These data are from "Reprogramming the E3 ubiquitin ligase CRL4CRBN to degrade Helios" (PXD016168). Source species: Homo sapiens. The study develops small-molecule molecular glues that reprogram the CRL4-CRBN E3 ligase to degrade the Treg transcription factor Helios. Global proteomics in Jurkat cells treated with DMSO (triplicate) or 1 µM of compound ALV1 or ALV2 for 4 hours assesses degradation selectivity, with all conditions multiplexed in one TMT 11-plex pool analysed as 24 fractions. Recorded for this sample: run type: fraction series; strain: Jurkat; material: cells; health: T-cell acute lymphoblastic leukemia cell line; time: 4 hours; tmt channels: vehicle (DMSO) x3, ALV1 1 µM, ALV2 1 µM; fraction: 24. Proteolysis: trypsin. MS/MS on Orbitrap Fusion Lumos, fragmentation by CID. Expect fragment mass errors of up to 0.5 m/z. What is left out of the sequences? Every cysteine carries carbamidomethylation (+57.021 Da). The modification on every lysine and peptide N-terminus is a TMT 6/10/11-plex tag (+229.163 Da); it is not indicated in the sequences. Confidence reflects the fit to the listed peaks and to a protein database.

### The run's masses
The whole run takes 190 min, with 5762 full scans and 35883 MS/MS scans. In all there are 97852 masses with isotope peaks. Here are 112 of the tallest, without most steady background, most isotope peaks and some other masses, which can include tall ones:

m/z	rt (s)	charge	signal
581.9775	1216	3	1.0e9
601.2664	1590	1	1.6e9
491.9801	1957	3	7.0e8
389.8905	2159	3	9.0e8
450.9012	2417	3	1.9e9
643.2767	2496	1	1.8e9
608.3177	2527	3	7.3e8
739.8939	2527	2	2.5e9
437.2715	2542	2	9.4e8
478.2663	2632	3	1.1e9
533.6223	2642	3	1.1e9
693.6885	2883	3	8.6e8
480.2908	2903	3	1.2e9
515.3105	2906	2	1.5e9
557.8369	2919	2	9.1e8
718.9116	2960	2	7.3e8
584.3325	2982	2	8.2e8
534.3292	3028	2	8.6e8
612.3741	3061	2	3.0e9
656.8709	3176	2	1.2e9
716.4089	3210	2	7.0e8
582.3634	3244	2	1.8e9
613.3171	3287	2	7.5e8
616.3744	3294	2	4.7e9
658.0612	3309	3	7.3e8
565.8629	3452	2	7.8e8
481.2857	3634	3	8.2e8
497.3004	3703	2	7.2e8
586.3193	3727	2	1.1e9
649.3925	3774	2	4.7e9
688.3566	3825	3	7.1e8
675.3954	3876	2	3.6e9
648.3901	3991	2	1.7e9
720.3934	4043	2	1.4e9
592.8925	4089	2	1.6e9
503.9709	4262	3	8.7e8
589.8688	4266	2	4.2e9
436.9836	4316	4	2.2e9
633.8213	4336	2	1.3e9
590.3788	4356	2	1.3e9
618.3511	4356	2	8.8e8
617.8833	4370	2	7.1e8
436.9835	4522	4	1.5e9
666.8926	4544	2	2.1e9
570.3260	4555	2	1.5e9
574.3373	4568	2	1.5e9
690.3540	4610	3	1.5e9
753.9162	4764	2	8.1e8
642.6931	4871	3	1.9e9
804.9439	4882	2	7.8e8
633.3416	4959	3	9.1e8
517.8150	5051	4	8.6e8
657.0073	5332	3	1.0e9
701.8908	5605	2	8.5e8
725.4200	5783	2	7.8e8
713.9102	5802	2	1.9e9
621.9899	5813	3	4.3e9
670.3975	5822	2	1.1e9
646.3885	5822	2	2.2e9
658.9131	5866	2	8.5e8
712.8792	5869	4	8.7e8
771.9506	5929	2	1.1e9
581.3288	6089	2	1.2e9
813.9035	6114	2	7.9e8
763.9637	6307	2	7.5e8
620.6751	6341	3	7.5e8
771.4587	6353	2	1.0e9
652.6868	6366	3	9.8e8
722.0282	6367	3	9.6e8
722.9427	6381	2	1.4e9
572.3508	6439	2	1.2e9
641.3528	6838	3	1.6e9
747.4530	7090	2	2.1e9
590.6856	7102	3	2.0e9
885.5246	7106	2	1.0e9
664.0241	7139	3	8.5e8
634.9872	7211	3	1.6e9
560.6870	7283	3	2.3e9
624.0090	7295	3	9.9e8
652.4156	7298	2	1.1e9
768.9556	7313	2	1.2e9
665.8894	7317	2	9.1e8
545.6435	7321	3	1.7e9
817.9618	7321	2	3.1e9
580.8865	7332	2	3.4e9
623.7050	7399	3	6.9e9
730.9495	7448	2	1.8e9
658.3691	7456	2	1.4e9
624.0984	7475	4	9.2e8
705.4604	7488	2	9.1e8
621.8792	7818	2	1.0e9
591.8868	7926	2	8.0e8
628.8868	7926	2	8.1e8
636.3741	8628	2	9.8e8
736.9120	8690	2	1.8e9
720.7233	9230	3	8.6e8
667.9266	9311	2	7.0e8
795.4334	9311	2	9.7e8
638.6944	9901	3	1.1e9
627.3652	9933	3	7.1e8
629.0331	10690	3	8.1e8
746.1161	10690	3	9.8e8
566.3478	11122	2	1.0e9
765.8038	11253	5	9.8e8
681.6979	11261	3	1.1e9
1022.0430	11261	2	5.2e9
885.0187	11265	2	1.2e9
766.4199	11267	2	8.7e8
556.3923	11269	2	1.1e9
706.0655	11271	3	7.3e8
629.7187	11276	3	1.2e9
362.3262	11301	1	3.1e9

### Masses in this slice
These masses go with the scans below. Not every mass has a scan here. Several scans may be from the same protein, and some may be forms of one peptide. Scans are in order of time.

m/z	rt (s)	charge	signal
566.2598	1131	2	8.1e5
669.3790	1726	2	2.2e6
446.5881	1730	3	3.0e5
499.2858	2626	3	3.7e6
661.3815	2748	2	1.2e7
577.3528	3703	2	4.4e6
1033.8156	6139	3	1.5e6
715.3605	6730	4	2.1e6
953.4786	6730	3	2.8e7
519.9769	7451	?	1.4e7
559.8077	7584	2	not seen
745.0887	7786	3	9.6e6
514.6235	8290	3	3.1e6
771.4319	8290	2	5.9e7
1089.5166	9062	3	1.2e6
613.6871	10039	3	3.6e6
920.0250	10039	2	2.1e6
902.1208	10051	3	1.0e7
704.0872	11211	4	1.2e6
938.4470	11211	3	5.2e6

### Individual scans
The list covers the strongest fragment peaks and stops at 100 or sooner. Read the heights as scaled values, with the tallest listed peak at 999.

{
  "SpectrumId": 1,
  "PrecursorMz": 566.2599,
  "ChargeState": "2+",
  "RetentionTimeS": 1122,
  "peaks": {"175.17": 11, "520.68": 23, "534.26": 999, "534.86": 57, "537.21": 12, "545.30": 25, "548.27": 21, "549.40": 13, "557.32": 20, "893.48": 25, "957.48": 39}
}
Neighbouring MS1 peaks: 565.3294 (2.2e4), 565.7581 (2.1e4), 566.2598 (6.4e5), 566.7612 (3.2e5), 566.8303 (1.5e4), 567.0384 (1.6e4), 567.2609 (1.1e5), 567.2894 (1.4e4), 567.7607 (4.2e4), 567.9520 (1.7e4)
Suggested sequence: M(ox)GFCTDR
Certainty: 60%
Assignments:
ion	m/z
y4-NH3	534.26
b6	957.48
prec-H2O++	557.32
y1	175.17

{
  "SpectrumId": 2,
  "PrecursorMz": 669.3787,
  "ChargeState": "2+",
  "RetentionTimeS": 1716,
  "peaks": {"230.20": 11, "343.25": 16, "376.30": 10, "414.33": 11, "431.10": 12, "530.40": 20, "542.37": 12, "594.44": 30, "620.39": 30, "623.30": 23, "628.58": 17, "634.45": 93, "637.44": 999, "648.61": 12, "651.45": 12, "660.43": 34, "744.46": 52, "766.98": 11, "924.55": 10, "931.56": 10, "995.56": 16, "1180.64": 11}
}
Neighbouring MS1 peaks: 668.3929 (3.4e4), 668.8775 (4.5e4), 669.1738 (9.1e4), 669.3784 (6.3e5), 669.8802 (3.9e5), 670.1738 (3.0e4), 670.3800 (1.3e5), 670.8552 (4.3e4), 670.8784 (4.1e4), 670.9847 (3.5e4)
Suggested sequence: LAQSDM(ox)AK
Certainty: 90%
Assignments:
ion	m/z
b5	744.46
prec-H2O++	660.43
y3	594.44
b1	343.25
b3	542.37
b2	414.33
y1	376.30

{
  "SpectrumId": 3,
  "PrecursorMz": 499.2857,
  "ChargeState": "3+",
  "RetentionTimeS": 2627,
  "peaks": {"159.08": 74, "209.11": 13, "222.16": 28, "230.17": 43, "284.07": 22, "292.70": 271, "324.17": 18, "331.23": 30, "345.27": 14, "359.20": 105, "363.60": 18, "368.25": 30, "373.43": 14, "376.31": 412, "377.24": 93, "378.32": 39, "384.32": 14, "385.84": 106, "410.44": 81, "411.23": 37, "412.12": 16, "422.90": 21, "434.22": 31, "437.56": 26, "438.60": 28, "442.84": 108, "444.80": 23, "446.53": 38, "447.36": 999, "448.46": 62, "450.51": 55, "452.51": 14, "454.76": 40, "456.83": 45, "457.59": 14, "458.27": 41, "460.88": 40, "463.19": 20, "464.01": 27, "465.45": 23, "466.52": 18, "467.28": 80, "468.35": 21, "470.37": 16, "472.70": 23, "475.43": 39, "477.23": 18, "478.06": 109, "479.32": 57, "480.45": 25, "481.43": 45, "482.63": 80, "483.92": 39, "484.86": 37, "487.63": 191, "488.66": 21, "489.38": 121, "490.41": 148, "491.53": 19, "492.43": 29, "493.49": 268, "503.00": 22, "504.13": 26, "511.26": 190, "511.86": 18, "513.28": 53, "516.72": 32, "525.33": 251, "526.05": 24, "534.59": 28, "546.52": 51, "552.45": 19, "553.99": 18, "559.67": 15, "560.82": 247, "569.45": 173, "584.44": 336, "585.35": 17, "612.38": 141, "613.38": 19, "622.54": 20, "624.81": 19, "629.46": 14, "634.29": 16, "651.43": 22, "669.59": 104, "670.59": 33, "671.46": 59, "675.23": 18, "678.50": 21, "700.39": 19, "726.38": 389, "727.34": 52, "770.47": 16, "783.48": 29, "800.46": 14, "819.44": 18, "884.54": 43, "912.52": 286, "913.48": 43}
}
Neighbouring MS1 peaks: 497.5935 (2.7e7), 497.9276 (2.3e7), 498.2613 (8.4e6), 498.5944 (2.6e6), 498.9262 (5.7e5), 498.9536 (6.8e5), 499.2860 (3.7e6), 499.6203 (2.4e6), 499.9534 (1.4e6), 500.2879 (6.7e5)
Suggested sequence: EPGVNWHAK
Certainty: 99%
Assignments:
ion	m/z
y2	447.36
y1	376.31
b5	726.38
y3	584.44
b6	912.52
y3++	292.70
prec-H2O+++	493.49
b7++	525.33
b8++	560.82
y8++	569.45
b4	612.38
y5++	442.84
y4++	385.84
b1	359.20
y1 iso1	377.24
W immonium	159.08
y2 iso1	448.46
b3	513.28
b5 iso1	727.34
b6++	456.83
y5	884.54
b6 iso1	913.48
a1	331.23
y6++	492.43
b4 iso1	613.38
y3 iso1	585.35

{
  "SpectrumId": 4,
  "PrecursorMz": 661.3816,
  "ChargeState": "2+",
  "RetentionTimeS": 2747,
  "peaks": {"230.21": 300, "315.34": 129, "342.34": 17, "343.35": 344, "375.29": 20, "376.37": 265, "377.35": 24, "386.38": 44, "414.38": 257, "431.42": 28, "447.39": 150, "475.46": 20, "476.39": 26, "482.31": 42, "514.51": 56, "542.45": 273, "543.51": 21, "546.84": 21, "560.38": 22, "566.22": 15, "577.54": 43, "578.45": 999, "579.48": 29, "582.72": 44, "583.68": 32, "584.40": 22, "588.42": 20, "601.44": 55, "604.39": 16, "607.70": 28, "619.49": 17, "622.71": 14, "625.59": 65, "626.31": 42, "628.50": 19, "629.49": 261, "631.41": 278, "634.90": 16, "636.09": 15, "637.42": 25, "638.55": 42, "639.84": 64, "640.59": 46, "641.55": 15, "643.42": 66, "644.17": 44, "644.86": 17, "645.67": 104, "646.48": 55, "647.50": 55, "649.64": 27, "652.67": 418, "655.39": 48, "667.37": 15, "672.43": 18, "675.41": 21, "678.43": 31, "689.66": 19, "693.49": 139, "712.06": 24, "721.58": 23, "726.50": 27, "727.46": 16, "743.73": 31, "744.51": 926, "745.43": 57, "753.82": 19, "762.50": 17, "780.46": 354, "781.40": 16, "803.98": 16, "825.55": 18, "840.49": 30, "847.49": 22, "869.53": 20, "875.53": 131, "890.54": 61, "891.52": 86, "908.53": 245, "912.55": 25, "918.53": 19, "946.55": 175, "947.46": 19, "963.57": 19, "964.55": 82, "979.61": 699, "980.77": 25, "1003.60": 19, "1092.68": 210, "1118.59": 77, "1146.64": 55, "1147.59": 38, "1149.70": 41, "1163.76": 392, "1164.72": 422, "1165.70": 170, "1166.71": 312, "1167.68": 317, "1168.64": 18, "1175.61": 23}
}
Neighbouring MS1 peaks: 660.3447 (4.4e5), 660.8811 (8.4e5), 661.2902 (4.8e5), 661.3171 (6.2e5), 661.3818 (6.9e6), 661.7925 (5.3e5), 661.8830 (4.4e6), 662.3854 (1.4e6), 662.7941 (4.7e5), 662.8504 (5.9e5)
Relative to scan 2, the neutral mass is about 15.99 Da lighter. The peaks in common include scan 2's b1, b2, b3, b5 and y1. Shifted by that mass: scan 2's y3 to 578.45.
Suggested sequence: LAQSDMAK
Certainty: 99%
Assignments:
ion	m/z
y3	578.45
b5	744.51
y7	979.61
prec-H2O++	652.67
y5	780.46
b1	343.35
b3	542.45
y1	376.37
b4	629.49
b2	414.38
y6	908.53
b7	946.55
y2	447.39
y4	693.49
b6	875.53
a1	315.34
y6-NH3	891.52
y6-H2O	890.54
b5 iso1	745.43
a3	514.51
a4	601.44
a2	386.38
y3 iso1	579.48
b5-H2O	726.50
y7 iso1	980.77
y1 iso1	377.35
y3-H2O	560.38
a6	847.49
b3 iso1	543.51
y4-H2O	675.41
b7 iso1	947.46
y5 iso1	781.40

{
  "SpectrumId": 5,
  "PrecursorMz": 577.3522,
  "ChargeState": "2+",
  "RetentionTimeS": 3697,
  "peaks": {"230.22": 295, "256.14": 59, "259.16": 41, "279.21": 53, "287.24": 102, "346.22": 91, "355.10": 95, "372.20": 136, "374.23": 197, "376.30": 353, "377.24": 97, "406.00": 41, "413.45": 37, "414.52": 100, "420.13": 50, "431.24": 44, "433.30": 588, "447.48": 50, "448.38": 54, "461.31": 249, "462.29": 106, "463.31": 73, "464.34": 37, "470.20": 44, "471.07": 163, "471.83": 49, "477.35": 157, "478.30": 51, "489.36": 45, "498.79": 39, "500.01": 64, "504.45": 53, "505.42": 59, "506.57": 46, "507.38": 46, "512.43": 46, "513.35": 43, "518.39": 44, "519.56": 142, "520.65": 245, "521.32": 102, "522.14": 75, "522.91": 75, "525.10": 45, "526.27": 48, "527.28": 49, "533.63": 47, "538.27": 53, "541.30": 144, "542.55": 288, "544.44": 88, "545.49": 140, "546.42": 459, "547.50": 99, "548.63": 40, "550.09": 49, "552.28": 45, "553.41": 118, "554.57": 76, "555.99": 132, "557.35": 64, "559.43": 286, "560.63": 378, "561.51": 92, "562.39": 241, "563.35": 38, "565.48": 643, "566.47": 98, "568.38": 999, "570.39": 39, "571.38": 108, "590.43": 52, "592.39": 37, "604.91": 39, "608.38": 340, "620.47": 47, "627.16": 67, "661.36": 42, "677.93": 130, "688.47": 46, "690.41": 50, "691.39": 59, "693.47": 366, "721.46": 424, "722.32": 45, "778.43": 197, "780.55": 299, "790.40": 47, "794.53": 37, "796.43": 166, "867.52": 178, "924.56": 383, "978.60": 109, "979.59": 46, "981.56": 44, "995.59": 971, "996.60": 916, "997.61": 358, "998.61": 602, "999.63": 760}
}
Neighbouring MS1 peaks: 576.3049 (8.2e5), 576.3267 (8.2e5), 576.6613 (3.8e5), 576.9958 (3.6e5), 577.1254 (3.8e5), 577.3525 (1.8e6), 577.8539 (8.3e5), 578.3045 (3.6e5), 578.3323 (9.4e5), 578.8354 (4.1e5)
Suggested sequence: GSSFLGK
Certainty: 99%
Assignments:
ion	m/z
prec-H2O++	568.38
y2 or a3	433.30
y3	546.42
b5	721.46
y4	693.47
y1	376.30
b4	608.38
y5	780.55
b3	461.31
b6	778.43
b2	374.23
y6	867.52
b3 iso1	462.29
b1	287.24
y3 iso1	547.50
y1 iso1	377.24
a2	346.22
b4-H2O	590.43
b5 iso1	722.32
a1	259.16

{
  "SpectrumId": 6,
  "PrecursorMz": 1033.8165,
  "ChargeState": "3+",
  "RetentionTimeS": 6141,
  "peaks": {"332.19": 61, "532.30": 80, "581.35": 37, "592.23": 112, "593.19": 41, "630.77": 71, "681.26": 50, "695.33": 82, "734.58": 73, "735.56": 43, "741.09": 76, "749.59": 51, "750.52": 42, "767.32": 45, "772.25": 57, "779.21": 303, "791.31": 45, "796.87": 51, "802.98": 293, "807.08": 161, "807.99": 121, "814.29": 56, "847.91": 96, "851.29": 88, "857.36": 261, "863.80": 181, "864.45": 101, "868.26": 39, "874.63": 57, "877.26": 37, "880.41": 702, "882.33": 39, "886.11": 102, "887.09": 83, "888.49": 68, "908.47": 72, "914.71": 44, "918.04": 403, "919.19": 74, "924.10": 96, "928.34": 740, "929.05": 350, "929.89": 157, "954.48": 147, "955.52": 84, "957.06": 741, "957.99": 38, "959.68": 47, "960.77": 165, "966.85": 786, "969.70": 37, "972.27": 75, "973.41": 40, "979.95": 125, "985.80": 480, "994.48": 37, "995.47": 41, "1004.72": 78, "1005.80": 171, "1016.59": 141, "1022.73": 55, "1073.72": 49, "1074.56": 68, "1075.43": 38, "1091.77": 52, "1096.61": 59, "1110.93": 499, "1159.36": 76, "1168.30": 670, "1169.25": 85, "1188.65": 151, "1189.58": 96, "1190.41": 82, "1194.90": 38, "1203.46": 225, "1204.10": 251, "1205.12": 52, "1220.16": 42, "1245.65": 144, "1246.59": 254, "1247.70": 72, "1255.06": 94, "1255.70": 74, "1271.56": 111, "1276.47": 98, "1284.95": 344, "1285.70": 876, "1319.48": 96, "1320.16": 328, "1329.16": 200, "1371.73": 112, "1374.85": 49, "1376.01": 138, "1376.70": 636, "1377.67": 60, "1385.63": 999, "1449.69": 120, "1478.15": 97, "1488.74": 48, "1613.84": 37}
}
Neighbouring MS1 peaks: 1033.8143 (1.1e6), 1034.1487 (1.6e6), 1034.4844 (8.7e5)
Suggested sequence: CSDAAGYPHATHDLEGPPLDAYSIQGQ
Certainty: 99%
Assignments:
ion	m/z
b15++	928.34
b22++	1284.95
b21++	1203.46
b14++	863.80
b13++	807.08
y11 or b9	1188.65
b7	954.48
y12	1245.65
b3	592.23
b23+++	886.11
y8-NH3	864.45
y24++	1255.06
b7 iso1	955.52
y6	695.33
y5	532.30
y10-NH3	1074.56
y3	332.19
y13	1374.85
b6	791.31
b3 iso1	593.19
y10-NH3 iso1	1075.43
y9	994.48

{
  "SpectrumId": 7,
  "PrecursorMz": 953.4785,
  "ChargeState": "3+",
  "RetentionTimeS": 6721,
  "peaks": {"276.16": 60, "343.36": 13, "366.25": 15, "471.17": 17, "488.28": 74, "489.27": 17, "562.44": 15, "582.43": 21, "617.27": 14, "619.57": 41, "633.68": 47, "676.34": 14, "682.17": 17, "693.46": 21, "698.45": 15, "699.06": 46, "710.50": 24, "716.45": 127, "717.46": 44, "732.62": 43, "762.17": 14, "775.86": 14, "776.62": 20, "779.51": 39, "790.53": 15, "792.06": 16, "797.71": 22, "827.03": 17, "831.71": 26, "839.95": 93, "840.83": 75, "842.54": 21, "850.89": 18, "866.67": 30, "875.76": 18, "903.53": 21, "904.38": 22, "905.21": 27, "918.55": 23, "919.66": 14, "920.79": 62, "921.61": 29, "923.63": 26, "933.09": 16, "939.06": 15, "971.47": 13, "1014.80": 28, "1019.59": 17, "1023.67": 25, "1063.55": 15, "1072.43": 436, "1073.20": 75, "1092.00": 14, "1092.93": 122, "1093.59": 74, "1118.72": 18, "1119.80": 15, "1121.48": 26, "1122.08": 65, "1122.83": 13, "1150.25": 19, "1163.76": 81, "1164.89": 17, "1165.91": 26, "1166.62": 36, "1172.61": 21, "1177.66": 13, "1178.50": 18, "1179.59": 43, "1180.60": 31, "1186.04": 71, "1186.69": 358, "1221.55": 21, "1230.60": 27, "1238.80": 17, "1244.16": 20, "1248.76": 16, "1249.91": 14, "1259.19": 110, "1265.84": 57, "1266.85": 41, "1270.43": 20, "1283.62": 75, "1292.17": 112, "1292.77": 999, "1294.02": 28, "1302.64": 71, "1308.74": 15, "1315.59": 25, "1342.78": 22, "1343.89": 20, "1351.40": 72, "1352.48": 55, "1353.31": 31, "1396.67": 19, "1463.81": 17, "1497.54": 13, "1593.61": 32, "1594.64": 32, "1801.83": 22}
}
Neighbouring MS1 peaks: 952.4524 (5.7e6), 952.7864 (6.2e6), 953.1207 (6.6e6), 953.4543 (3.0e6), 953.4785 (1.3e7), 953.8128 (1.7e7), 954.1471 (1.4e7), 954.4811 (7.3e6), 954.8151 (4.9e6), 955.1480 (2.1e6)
Suggested sequence: LGPGRPLPTFPTSECTSDVEPDTR
Certainty: 99%
Assignments:
ion	m/z
b18++	1072.43
y6	716.45
b22++	1292.17
y4	488.28
y2	276.16
b10	1265.84
y6 iso1	717.46
y10	1179.59
b12++	732.62
b10 iso1	1266.85
y14	1593.61
y14 iso1	1594.64
y10 iso1	1180.60
b17++	1014.80
b5	710.50
y8	918.55
b23++	1342.78
b5-NH3	693.46
y21-H2O++	1172.61
y4 iso1	489.27
y8 iso1	919.66

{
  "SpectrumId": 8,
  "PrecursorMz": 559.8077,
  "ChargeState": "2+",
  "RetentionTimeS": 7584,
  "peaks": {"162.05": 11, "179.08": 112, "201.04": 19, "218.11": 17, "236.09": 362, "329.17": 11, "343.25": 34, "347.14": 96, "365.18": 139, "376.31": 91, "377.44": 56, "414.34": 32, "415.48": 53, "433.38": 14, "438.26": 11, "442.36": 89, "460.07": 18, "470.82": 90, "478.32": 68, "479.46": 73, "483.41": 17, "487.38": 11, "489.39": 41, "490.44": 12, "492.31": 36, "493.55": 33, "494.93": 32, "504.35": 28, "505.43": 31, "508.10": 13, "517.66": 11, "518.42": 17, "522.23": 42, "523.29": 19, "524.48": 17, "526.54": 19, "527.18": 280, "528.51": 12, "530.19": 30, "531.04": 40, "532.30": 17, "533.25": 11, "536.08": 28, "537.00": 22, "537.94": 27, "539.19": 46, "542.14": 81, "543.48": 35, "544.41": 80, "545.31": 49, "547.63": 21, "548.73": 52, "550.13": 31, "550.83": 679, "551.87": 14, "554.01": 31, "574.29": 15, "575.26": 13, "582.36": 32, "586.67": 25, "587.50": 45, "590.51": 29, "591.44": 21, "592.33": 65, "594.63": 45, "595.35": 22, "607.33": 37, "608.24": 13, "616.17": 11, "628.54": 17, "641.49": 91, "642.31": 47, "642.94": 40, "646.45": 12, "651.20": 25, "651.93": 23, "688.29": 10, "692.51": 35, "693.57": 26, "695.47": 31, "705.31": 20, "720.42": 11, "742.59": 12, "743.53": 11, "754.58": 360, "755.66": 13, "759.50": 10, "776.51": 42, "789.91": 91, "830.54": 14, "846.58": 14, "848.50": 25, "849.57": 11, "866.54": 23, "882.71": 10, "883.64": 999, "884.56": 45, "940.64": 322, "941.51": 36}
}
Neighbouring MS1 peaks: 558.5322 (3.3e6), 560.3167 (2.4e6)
Suggested sequence: IALNLEGC
Certainty: 99%
Assignments:
ion	m/z
b6	883.64
prec-H2O++	550.83
y2	236.09
b5	754.58
b7	940.64
y3	365.18
y1	179.08
y3-H2O	347.14
b4	641.49
y4	478.32
y5	592.33
b4 iso1	642.31
b6 iso1	884.56
y7	776.51
b7 iso1	941.51
b1	343.25
b2	414.34
b6-NH3	866.54
y6	705.31
b5 iso1	755.66

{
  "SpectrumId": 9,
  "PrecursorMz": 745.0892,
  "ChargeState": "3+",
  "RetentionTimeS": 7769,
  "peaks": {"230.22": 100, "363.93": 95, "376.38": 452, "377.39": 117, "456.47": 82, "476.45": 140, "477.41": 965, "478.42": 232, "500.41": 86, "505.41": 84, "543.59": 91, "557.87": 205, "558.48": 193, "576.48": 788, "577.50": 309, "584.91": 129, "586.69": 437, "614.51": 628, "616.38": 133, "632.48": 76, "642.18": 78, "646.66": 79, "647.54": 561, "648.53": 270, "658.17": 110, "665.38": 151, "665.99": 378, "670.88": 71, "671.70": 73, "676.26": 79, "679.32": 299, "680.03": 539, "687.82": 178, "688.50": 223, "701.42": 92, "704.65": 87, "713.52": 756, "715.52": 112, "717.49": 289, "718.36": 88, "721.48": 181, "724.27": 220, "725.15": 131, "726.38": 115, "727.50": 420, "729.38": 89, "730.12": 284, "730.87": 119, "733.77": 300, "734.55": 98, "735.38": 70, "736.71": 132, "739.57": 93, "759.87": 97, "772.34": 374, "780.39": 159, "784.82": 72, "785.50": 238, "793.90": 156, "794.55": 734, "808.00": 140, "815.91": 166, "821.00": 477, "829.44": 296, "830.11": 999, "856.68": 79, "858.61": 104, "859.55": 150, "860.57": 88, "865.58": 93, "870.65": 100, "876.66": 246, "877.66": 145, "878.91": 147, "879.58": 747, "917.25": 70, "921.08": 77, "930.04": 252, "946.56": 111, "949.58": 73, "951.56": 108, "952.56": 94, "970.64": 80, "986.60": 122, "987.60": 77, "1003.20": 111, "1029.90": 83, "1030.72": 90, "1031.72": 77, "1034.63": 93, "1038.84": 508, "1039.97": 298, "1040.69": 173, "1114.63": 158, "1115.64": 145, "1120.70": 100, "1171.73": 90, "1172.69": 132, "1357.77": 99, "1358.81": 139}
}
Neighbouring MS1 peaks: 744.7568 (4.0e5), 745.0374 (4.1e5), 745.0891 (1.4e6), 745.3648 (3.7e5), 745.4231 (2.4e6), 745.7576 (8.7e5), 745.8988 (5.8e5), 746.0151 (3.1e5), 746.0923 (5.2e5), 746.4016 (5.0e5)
Suggested sequence: NRPEFLQGWQTAVTK
Certainty: 99%
Assignments:
ion	m/z
y2	477.41
y3	576.48
y4	647.54
y1	376.38
b8++	586.69
y3 iso1	577.50
b9++	679.32
b12++	829.44
y4 iso1	648.53
y6	876.66
y2 iso1	478.42
b7++	557.87
b7	1114.63
b11++	793.90
b13++	878.91
y6 iso1	877.66
b6	986.60
y1 iso1	377.39
y6-H2O or y13-H2O++	858.61
b9	1357.77
b4++	363.93
b8	1171.73
b2	500.41
b5-NH3	856.68
b6 iso1	987.60

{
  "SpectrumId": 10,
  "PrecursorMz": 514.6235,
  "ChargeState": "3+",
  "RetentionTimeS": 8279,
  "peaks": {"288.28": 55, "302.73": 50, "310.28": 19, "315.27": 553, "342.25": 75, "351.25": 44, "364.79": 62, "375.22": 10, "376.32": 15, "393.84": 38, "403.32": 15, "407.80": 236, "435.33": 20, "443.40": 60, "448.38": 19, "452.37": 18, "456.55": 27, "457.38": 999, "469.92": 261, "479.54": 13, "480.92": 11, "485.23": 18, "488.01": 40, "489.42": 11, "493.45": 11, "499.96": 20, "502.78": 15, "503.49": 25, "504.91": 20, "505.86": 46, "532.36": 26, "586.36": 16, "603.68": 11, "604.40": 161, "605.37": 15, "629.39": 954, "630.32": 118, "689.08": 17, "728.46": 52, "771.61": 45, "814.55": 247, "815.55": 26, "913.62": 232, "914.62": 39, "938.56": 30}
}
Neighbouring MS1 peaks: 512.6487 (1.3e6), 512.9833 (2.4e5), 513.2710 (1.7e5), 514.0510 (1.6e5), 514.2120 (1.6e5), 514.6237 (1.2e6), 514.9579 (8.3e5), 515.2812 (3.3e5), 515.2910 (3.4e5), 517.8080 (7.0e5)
Suggested sequence: CLTPLVPEDLR
Certainty: 99%
Assignments:
ion	m/z
b6++	457.38
y5	629.39
y5++	315.27
y8++	469.92
b5	814.55
b5++	407.80
b6	913.62
b3	604.40
y5 iso1	630.32
y6++	364.79
y2	288.28
y6	728.46
b7++	505.86
b6 iso1	914.62
y8	938.56
b5 iso1	815.55
y4	532.36
b2	503.49
b3 iso1	605.37

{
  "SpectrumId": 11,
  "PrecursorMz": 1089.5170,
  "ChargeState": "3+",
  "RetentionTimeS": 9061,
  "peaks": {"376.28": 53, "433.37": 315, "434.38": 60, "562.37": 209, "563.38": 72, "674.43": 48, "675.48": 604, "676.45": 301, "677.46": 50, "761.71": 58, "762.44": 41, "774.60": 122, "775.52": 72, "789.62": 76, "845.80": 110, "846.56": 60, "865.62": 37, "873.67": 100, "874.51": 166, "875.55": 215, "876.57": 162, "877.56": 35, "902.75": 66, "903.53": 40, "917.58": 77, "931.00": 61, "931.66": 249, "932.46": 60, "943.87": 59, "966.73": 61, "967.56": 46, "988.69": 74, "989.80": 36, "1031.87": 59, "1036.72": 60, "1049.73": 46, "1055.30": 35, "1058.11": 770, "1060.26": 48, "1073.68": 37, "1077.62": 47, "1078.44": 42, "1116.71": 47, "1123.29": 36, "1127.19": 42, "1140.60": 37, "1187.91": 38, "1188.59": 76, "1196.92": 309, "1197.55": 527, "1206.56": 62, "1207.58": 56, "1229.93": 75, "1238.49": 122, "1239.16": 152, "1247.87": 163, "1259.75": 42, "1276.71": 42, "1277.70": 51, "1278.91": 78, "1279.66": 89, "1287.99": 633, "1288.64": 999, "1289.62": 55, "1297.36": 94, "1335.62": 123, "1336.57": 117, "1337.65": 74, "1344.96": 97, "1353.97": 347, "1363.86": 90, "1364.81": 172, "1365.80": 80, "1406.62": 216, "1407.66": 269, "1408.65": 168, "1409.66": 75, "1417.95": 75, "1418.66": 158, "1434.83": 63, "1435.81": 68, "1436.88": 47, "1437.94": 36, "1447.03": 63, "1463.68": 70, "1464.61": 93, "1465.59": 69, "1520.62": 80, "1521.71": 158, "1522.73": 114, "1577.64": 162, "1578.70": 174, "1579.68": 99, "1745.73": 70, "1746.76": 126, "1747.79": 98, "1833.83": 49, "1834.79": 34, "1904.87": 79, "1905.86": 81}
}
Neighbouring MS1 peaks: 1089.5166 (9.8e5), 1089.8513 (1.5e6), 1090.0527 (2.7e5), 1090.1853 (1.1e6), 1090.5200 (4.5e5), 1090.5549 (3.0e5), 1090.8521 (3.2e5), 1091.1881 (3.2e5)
Suggested sequence: WEENCEEEAGGGPASASCQLTVLEGK
Certainty: 99%
Assignments:
ion	m/z
y4	675.48
y2	433.37
b20++	1196.92
y4 iso1	676.45
b9	1406.62
y6	875.55
y3	562.37
b12 iso1	1578.70
b12	1577.64
y12	1521.71
b8	1335.62
y5	774.60
b8 iso1	1336.57
y12 iso1	1522.73
y14++	845.80
b14++	873.67
y23++	1297.36
y10	1363.86
b11	1520.62
b7-H2O	1188.59
y7	988.69
y3 iso1	563.38
y5 iso1	775.52
b14	1745.73
b10	1463.68
y11 iso1	1435.81
y11	1434.83
b7	1206.56
y17++	931.00
y18++	966.73
y2 iso1	434.38
b7 iso1	1207.58
y1	376.28
b3	674.43
y8	1116.71
y9-NH3	1259.75
y9	1276.71
y7 iso1	989.80

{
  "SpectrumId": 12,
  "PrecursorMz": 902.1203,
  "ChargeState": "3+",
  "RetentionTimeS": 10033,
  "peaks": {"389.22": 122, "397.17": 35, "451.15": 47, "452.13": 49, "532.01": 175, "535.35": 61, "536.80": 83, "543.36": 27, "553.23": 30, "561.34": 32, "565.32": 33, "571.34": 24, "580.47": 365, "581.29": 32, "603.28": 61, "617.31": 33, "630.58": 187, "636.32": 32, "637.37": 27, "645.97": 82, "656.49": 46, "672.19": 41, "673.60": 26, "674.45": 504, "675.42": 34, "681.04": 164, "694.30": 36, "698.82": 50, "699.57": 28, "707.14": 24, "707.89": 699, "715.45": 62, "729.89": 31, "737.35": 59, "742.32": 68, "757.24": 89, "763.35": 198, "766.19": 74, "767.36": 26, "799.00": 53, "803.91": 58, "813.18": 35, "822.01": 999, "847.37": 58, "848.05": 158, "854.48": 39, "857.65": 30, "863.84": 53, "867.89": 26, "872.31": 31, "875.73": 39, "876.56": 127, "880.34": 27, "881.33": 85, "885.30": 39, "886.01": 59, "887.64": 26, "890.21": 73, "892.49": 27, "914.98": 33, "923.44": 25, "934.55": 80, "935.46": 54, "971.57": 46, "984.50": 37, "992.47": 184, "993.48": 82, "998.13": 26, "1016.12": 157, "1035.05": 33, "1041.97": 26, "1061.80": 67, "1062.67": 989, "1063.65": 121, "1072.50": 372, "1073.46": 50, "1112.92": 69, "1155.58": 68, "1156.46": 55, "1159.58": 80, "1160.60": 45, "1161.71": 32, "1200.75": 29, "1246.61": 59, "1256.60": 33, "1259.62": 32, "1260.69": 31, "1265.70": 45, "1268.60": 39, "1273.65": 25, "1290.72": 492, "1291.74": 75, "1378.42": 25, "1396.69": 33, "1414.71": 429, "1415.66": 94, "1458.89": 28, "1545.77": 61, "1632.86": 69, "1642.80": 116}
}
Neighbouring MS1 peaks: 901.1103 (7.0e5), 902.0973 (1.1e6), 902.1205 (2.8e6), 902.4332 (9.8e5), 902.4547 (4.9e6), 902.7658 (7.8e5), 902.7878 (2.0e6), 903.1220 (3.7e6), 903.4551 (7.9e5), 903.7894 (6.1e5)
Suggested sequence: VMTIPYQPMPASSPVICAGGQDR
Certainty: 99%
Assignments:
ion	m/z
y16++	822.01
b7	1062.67
y14++	707.89
b4	674.45
b9	1290.72
y14	1414.71
y10 or y20++	1072.50
y11++	580.47
y7	763.35
b7++	532.01
y19++	1016.12
y8	876.56
b7 iso1	1063.65
y16	1642.80
y14 iso1	1415.66
y10++	536.80
b9++	645.97
y11 or b8	1159.58
b6	934.55
b9 iso1	1291.74
b13	1632.86
y6	603.28
y12	1246.61
y17++	886.01
b6 iso1	935.46
b16++	971.57
b22++	1265.70
b4 iso1	675.42
b15++	914.98
b3	561.34
b11++	729.89
b11	1458.89
b3-H2O	543.36
b9-NH3	1273.65

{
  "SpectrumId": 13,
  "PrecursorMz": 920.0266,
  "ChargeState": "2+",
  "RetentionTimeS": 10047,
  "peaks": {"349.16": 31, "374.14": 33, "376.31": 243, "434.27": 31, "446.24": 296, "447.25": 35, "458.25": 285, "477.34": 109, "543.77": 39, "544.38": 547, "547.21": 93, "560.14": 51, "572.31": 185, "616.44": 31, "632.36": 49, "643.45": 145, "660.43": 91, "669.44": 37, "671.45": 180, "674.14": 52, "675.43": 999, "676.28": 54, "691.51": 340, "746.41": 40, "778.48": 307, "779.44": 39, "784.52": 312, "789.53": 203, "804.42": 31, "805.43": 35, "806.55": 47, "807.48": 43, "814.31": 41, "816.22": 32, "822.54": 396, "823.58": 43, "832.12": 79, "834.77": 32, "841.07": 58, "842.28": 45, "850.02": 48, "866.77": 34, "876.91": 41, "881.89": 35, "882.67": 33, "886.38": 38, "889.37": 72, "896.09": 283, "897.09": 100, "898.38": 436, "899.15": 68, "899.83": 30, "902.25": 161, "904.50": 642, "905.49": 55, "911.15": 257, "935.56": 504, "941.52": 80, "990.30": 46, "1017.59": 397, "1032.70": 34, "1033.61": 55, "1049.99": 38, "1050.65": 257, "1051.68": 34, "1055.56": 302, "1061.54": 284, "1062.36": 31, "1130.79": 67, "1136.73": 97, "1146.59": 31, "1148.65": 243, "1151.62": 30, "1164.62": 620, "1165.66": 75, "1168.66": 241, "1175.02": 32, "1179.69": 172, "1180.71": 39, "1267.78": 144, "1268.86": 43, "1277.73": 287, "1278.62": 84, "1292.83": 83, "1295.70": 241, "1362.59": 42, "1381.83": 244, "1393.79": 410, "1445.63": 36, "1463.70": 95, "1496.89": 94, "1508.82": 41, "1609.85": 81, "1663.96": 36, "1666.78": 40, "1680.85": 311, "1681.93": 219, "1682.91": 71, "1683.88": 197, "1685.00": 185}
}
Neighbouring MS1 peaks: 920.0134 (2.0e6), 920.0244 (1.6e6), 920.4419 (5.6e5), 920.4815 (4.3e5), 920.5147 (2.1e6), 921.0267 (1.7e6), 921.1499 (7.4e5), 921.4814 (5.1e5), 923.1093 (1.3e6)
Suggested sequence: LDNVINYSFPAK
Certainty: 99%
Assignments:
ion	m/z
y3 or a3	544.38
y4 or y10++	691.51
b5	784.52
y5	778.48
y7	1055.56
b9-H2O	1277.73
b2	458.25
b7	1061.54
prec-H2O++	911.15
y10	1381.83
b8	1148.65
y1	376.31
b9	1295.70
y8	1168.66
b3	572.31
b4	671.45
a4	643.45
y9	1267.78
b11	1463.70
y11	1496.89
b9-H2O iso1	1278.62
y6	941.52
a7	1033.61
y9 iso1	1268.86
y5 iso1	779.44
b7 iso1	1062.36
y8-NH3	1151.62

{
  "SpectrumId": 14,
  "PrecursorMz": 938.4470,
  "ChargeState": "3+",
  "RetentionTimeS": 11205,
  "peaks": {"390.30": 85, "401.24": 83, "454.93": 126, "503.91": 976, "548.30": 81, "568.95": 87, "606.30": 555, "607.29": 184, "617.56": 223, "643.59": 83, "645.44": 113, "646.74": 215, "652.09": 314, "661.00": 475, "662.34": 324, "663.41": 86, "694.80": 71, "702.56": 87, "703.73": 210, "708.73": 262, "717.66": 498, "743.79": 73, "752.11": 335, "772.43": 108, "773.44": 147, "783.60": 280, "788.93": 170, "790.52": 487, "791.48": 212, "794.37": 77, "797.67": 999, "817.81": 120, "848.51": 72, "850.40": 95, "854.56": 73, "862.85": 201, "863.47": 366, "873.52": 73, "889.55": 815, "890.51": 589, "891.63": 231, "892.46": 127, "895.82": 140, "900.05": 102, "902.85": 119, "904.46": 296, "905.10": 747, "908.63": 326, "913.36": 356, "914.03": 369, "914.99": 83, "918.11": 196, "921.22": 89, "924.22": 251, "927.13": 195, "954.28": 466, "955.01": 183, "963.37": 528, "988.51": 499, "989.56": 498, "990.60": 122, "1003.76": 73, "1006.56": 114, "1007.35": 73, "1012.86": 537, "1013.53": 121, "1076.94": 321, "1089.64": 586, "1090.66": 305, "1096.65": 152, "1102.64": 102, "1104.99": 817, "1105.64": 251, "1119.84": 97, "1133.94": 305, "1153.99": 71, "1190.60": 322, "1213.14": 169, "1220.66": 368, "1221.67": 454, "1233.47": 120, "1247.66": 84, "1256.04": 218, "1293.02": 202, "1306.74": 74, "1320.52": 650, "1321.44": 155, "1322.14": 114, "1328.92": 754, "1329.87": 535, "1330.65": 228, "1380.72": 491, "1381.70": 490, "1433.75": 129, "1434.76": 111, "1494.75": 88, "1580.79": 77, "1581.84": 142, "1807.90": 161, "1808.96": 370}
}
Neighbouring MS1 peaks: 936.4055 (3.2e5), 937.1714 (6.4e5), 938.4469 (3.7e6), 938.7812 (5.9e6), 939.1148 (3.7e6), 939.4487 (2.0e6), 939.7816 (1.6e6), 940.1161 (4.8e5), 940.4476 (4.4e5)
Suggested sequence: CTDREDINSLCMTVVQNLMER
Certainty: 99%
Assignments:
ion	m/z
b11++	797.67
b6++	503.91
y18++	1104.99
y7	889.55
b20++ or b9	1320.52
y7 iso1	890.51
y9	1089.64
b3	606.30
b15++	1012.86
b14++	963.37
y8	988.51
b10++	717.66
y11	1380.72
y11 iso1	1381.70
y6	790.52
b9++	661.00
y10	1220.66
b13++	913.36
y5	662.34
b16++	1076.94
y9 iso1	1090.66
b17++	1133.94
y15++ or b13-H2O++	904.46
b8++	617.56
b19++	1256.04
y6 iso1	791.48
b12++	862.85
b3 iso1	607.29
y15	1807.90
y6-NH3	773.44
b10	1433.75
b6	1006.56
y5-NH3	645.44
b10 iso1	1434.76
y6-H2O	772.43
b7-NH3	1102.64
y5 iso1	663.41
b1	390.30
y4	548.30
y13	1580.79
b15-H2O++	1003.76
b5-H2O	873.52

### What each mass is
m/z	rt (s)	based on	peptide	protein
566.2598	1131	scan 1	M(ox)GFCTDR (uncertain)	HMGCS1, if the peptide is right
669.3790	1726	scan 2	LAQSDM(ox)AK	NUP98
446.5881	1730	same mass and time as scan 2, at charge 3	LAQSDM(ox)AK	NUP98
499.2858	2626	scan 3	EPGVNWHAK	OGFR
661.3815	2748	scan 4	LAQSDMAK	NUP98
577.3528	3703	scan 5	GSSFLGK	SENP5
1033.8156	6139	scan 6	CSDAAGYPHATHDLEGPPLDAYSIQGQ	PCBP1
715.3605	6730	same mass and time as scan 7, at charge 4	LGPGRPLPTFPTSECTSDVEPDTR	DDX54
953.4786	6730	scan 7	LGPGRPLPTFPTSECTSDVEPDTR	DDX54
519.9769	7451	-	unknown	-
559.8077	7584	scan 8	IALNLEGC	OGFR
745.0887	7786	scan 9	NRPEFLQGWQTAVTK	SENP5
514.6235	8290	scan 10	CLTPLVPEDLR	RAD21
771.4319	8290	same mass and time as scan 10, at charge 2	CLTPLVPEDLR	RAD21
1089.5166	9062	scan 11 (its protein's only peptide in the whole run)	WEENCEEEAGGGPASASCQLTVLEGK	SYCE2 (rests on one peptide)
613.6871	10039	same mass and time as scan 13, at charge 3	LDNVINYSFPAK	DDX54
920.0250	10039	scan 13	LDNVINYSFPAK	DDX54
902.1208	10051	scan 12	VMTIPYQPMPASSPVICAGGQDR	PCBP1
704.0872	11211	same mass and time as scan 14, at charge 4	CTDREDINSLCMTVVQNLMER	HMGCS1
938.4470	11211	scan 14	CTDREDINSLCMTVVQNLMER	HMGCS1

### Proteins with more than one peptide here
- Scans 3 and 8: 2 peptides of Opioid growth factor receptor (OGFR, Q9NZT2). These scans cover residues 139-147 and 410-417 of its 677 residues.
- Scans 5 and 9: 2 peptides of Sentrin-specific protease 5 (SENP5, Q96HI0). These scans cover residues 330-336 and 688-702 of its 755 residues.
- Scans 6 and 12: 2 peptides of Poly(rC)-binding protein 1 (PCBP1, Q15365). These scans cover residues 178-227 of its 356 residues.
- Scans 7 and 13: 2 peptides of ATP-dependent RNA helicase DDX54 (DDX54, Q8TDD1). These scans cover residues 59-82 and 407-418 of its 881 residues.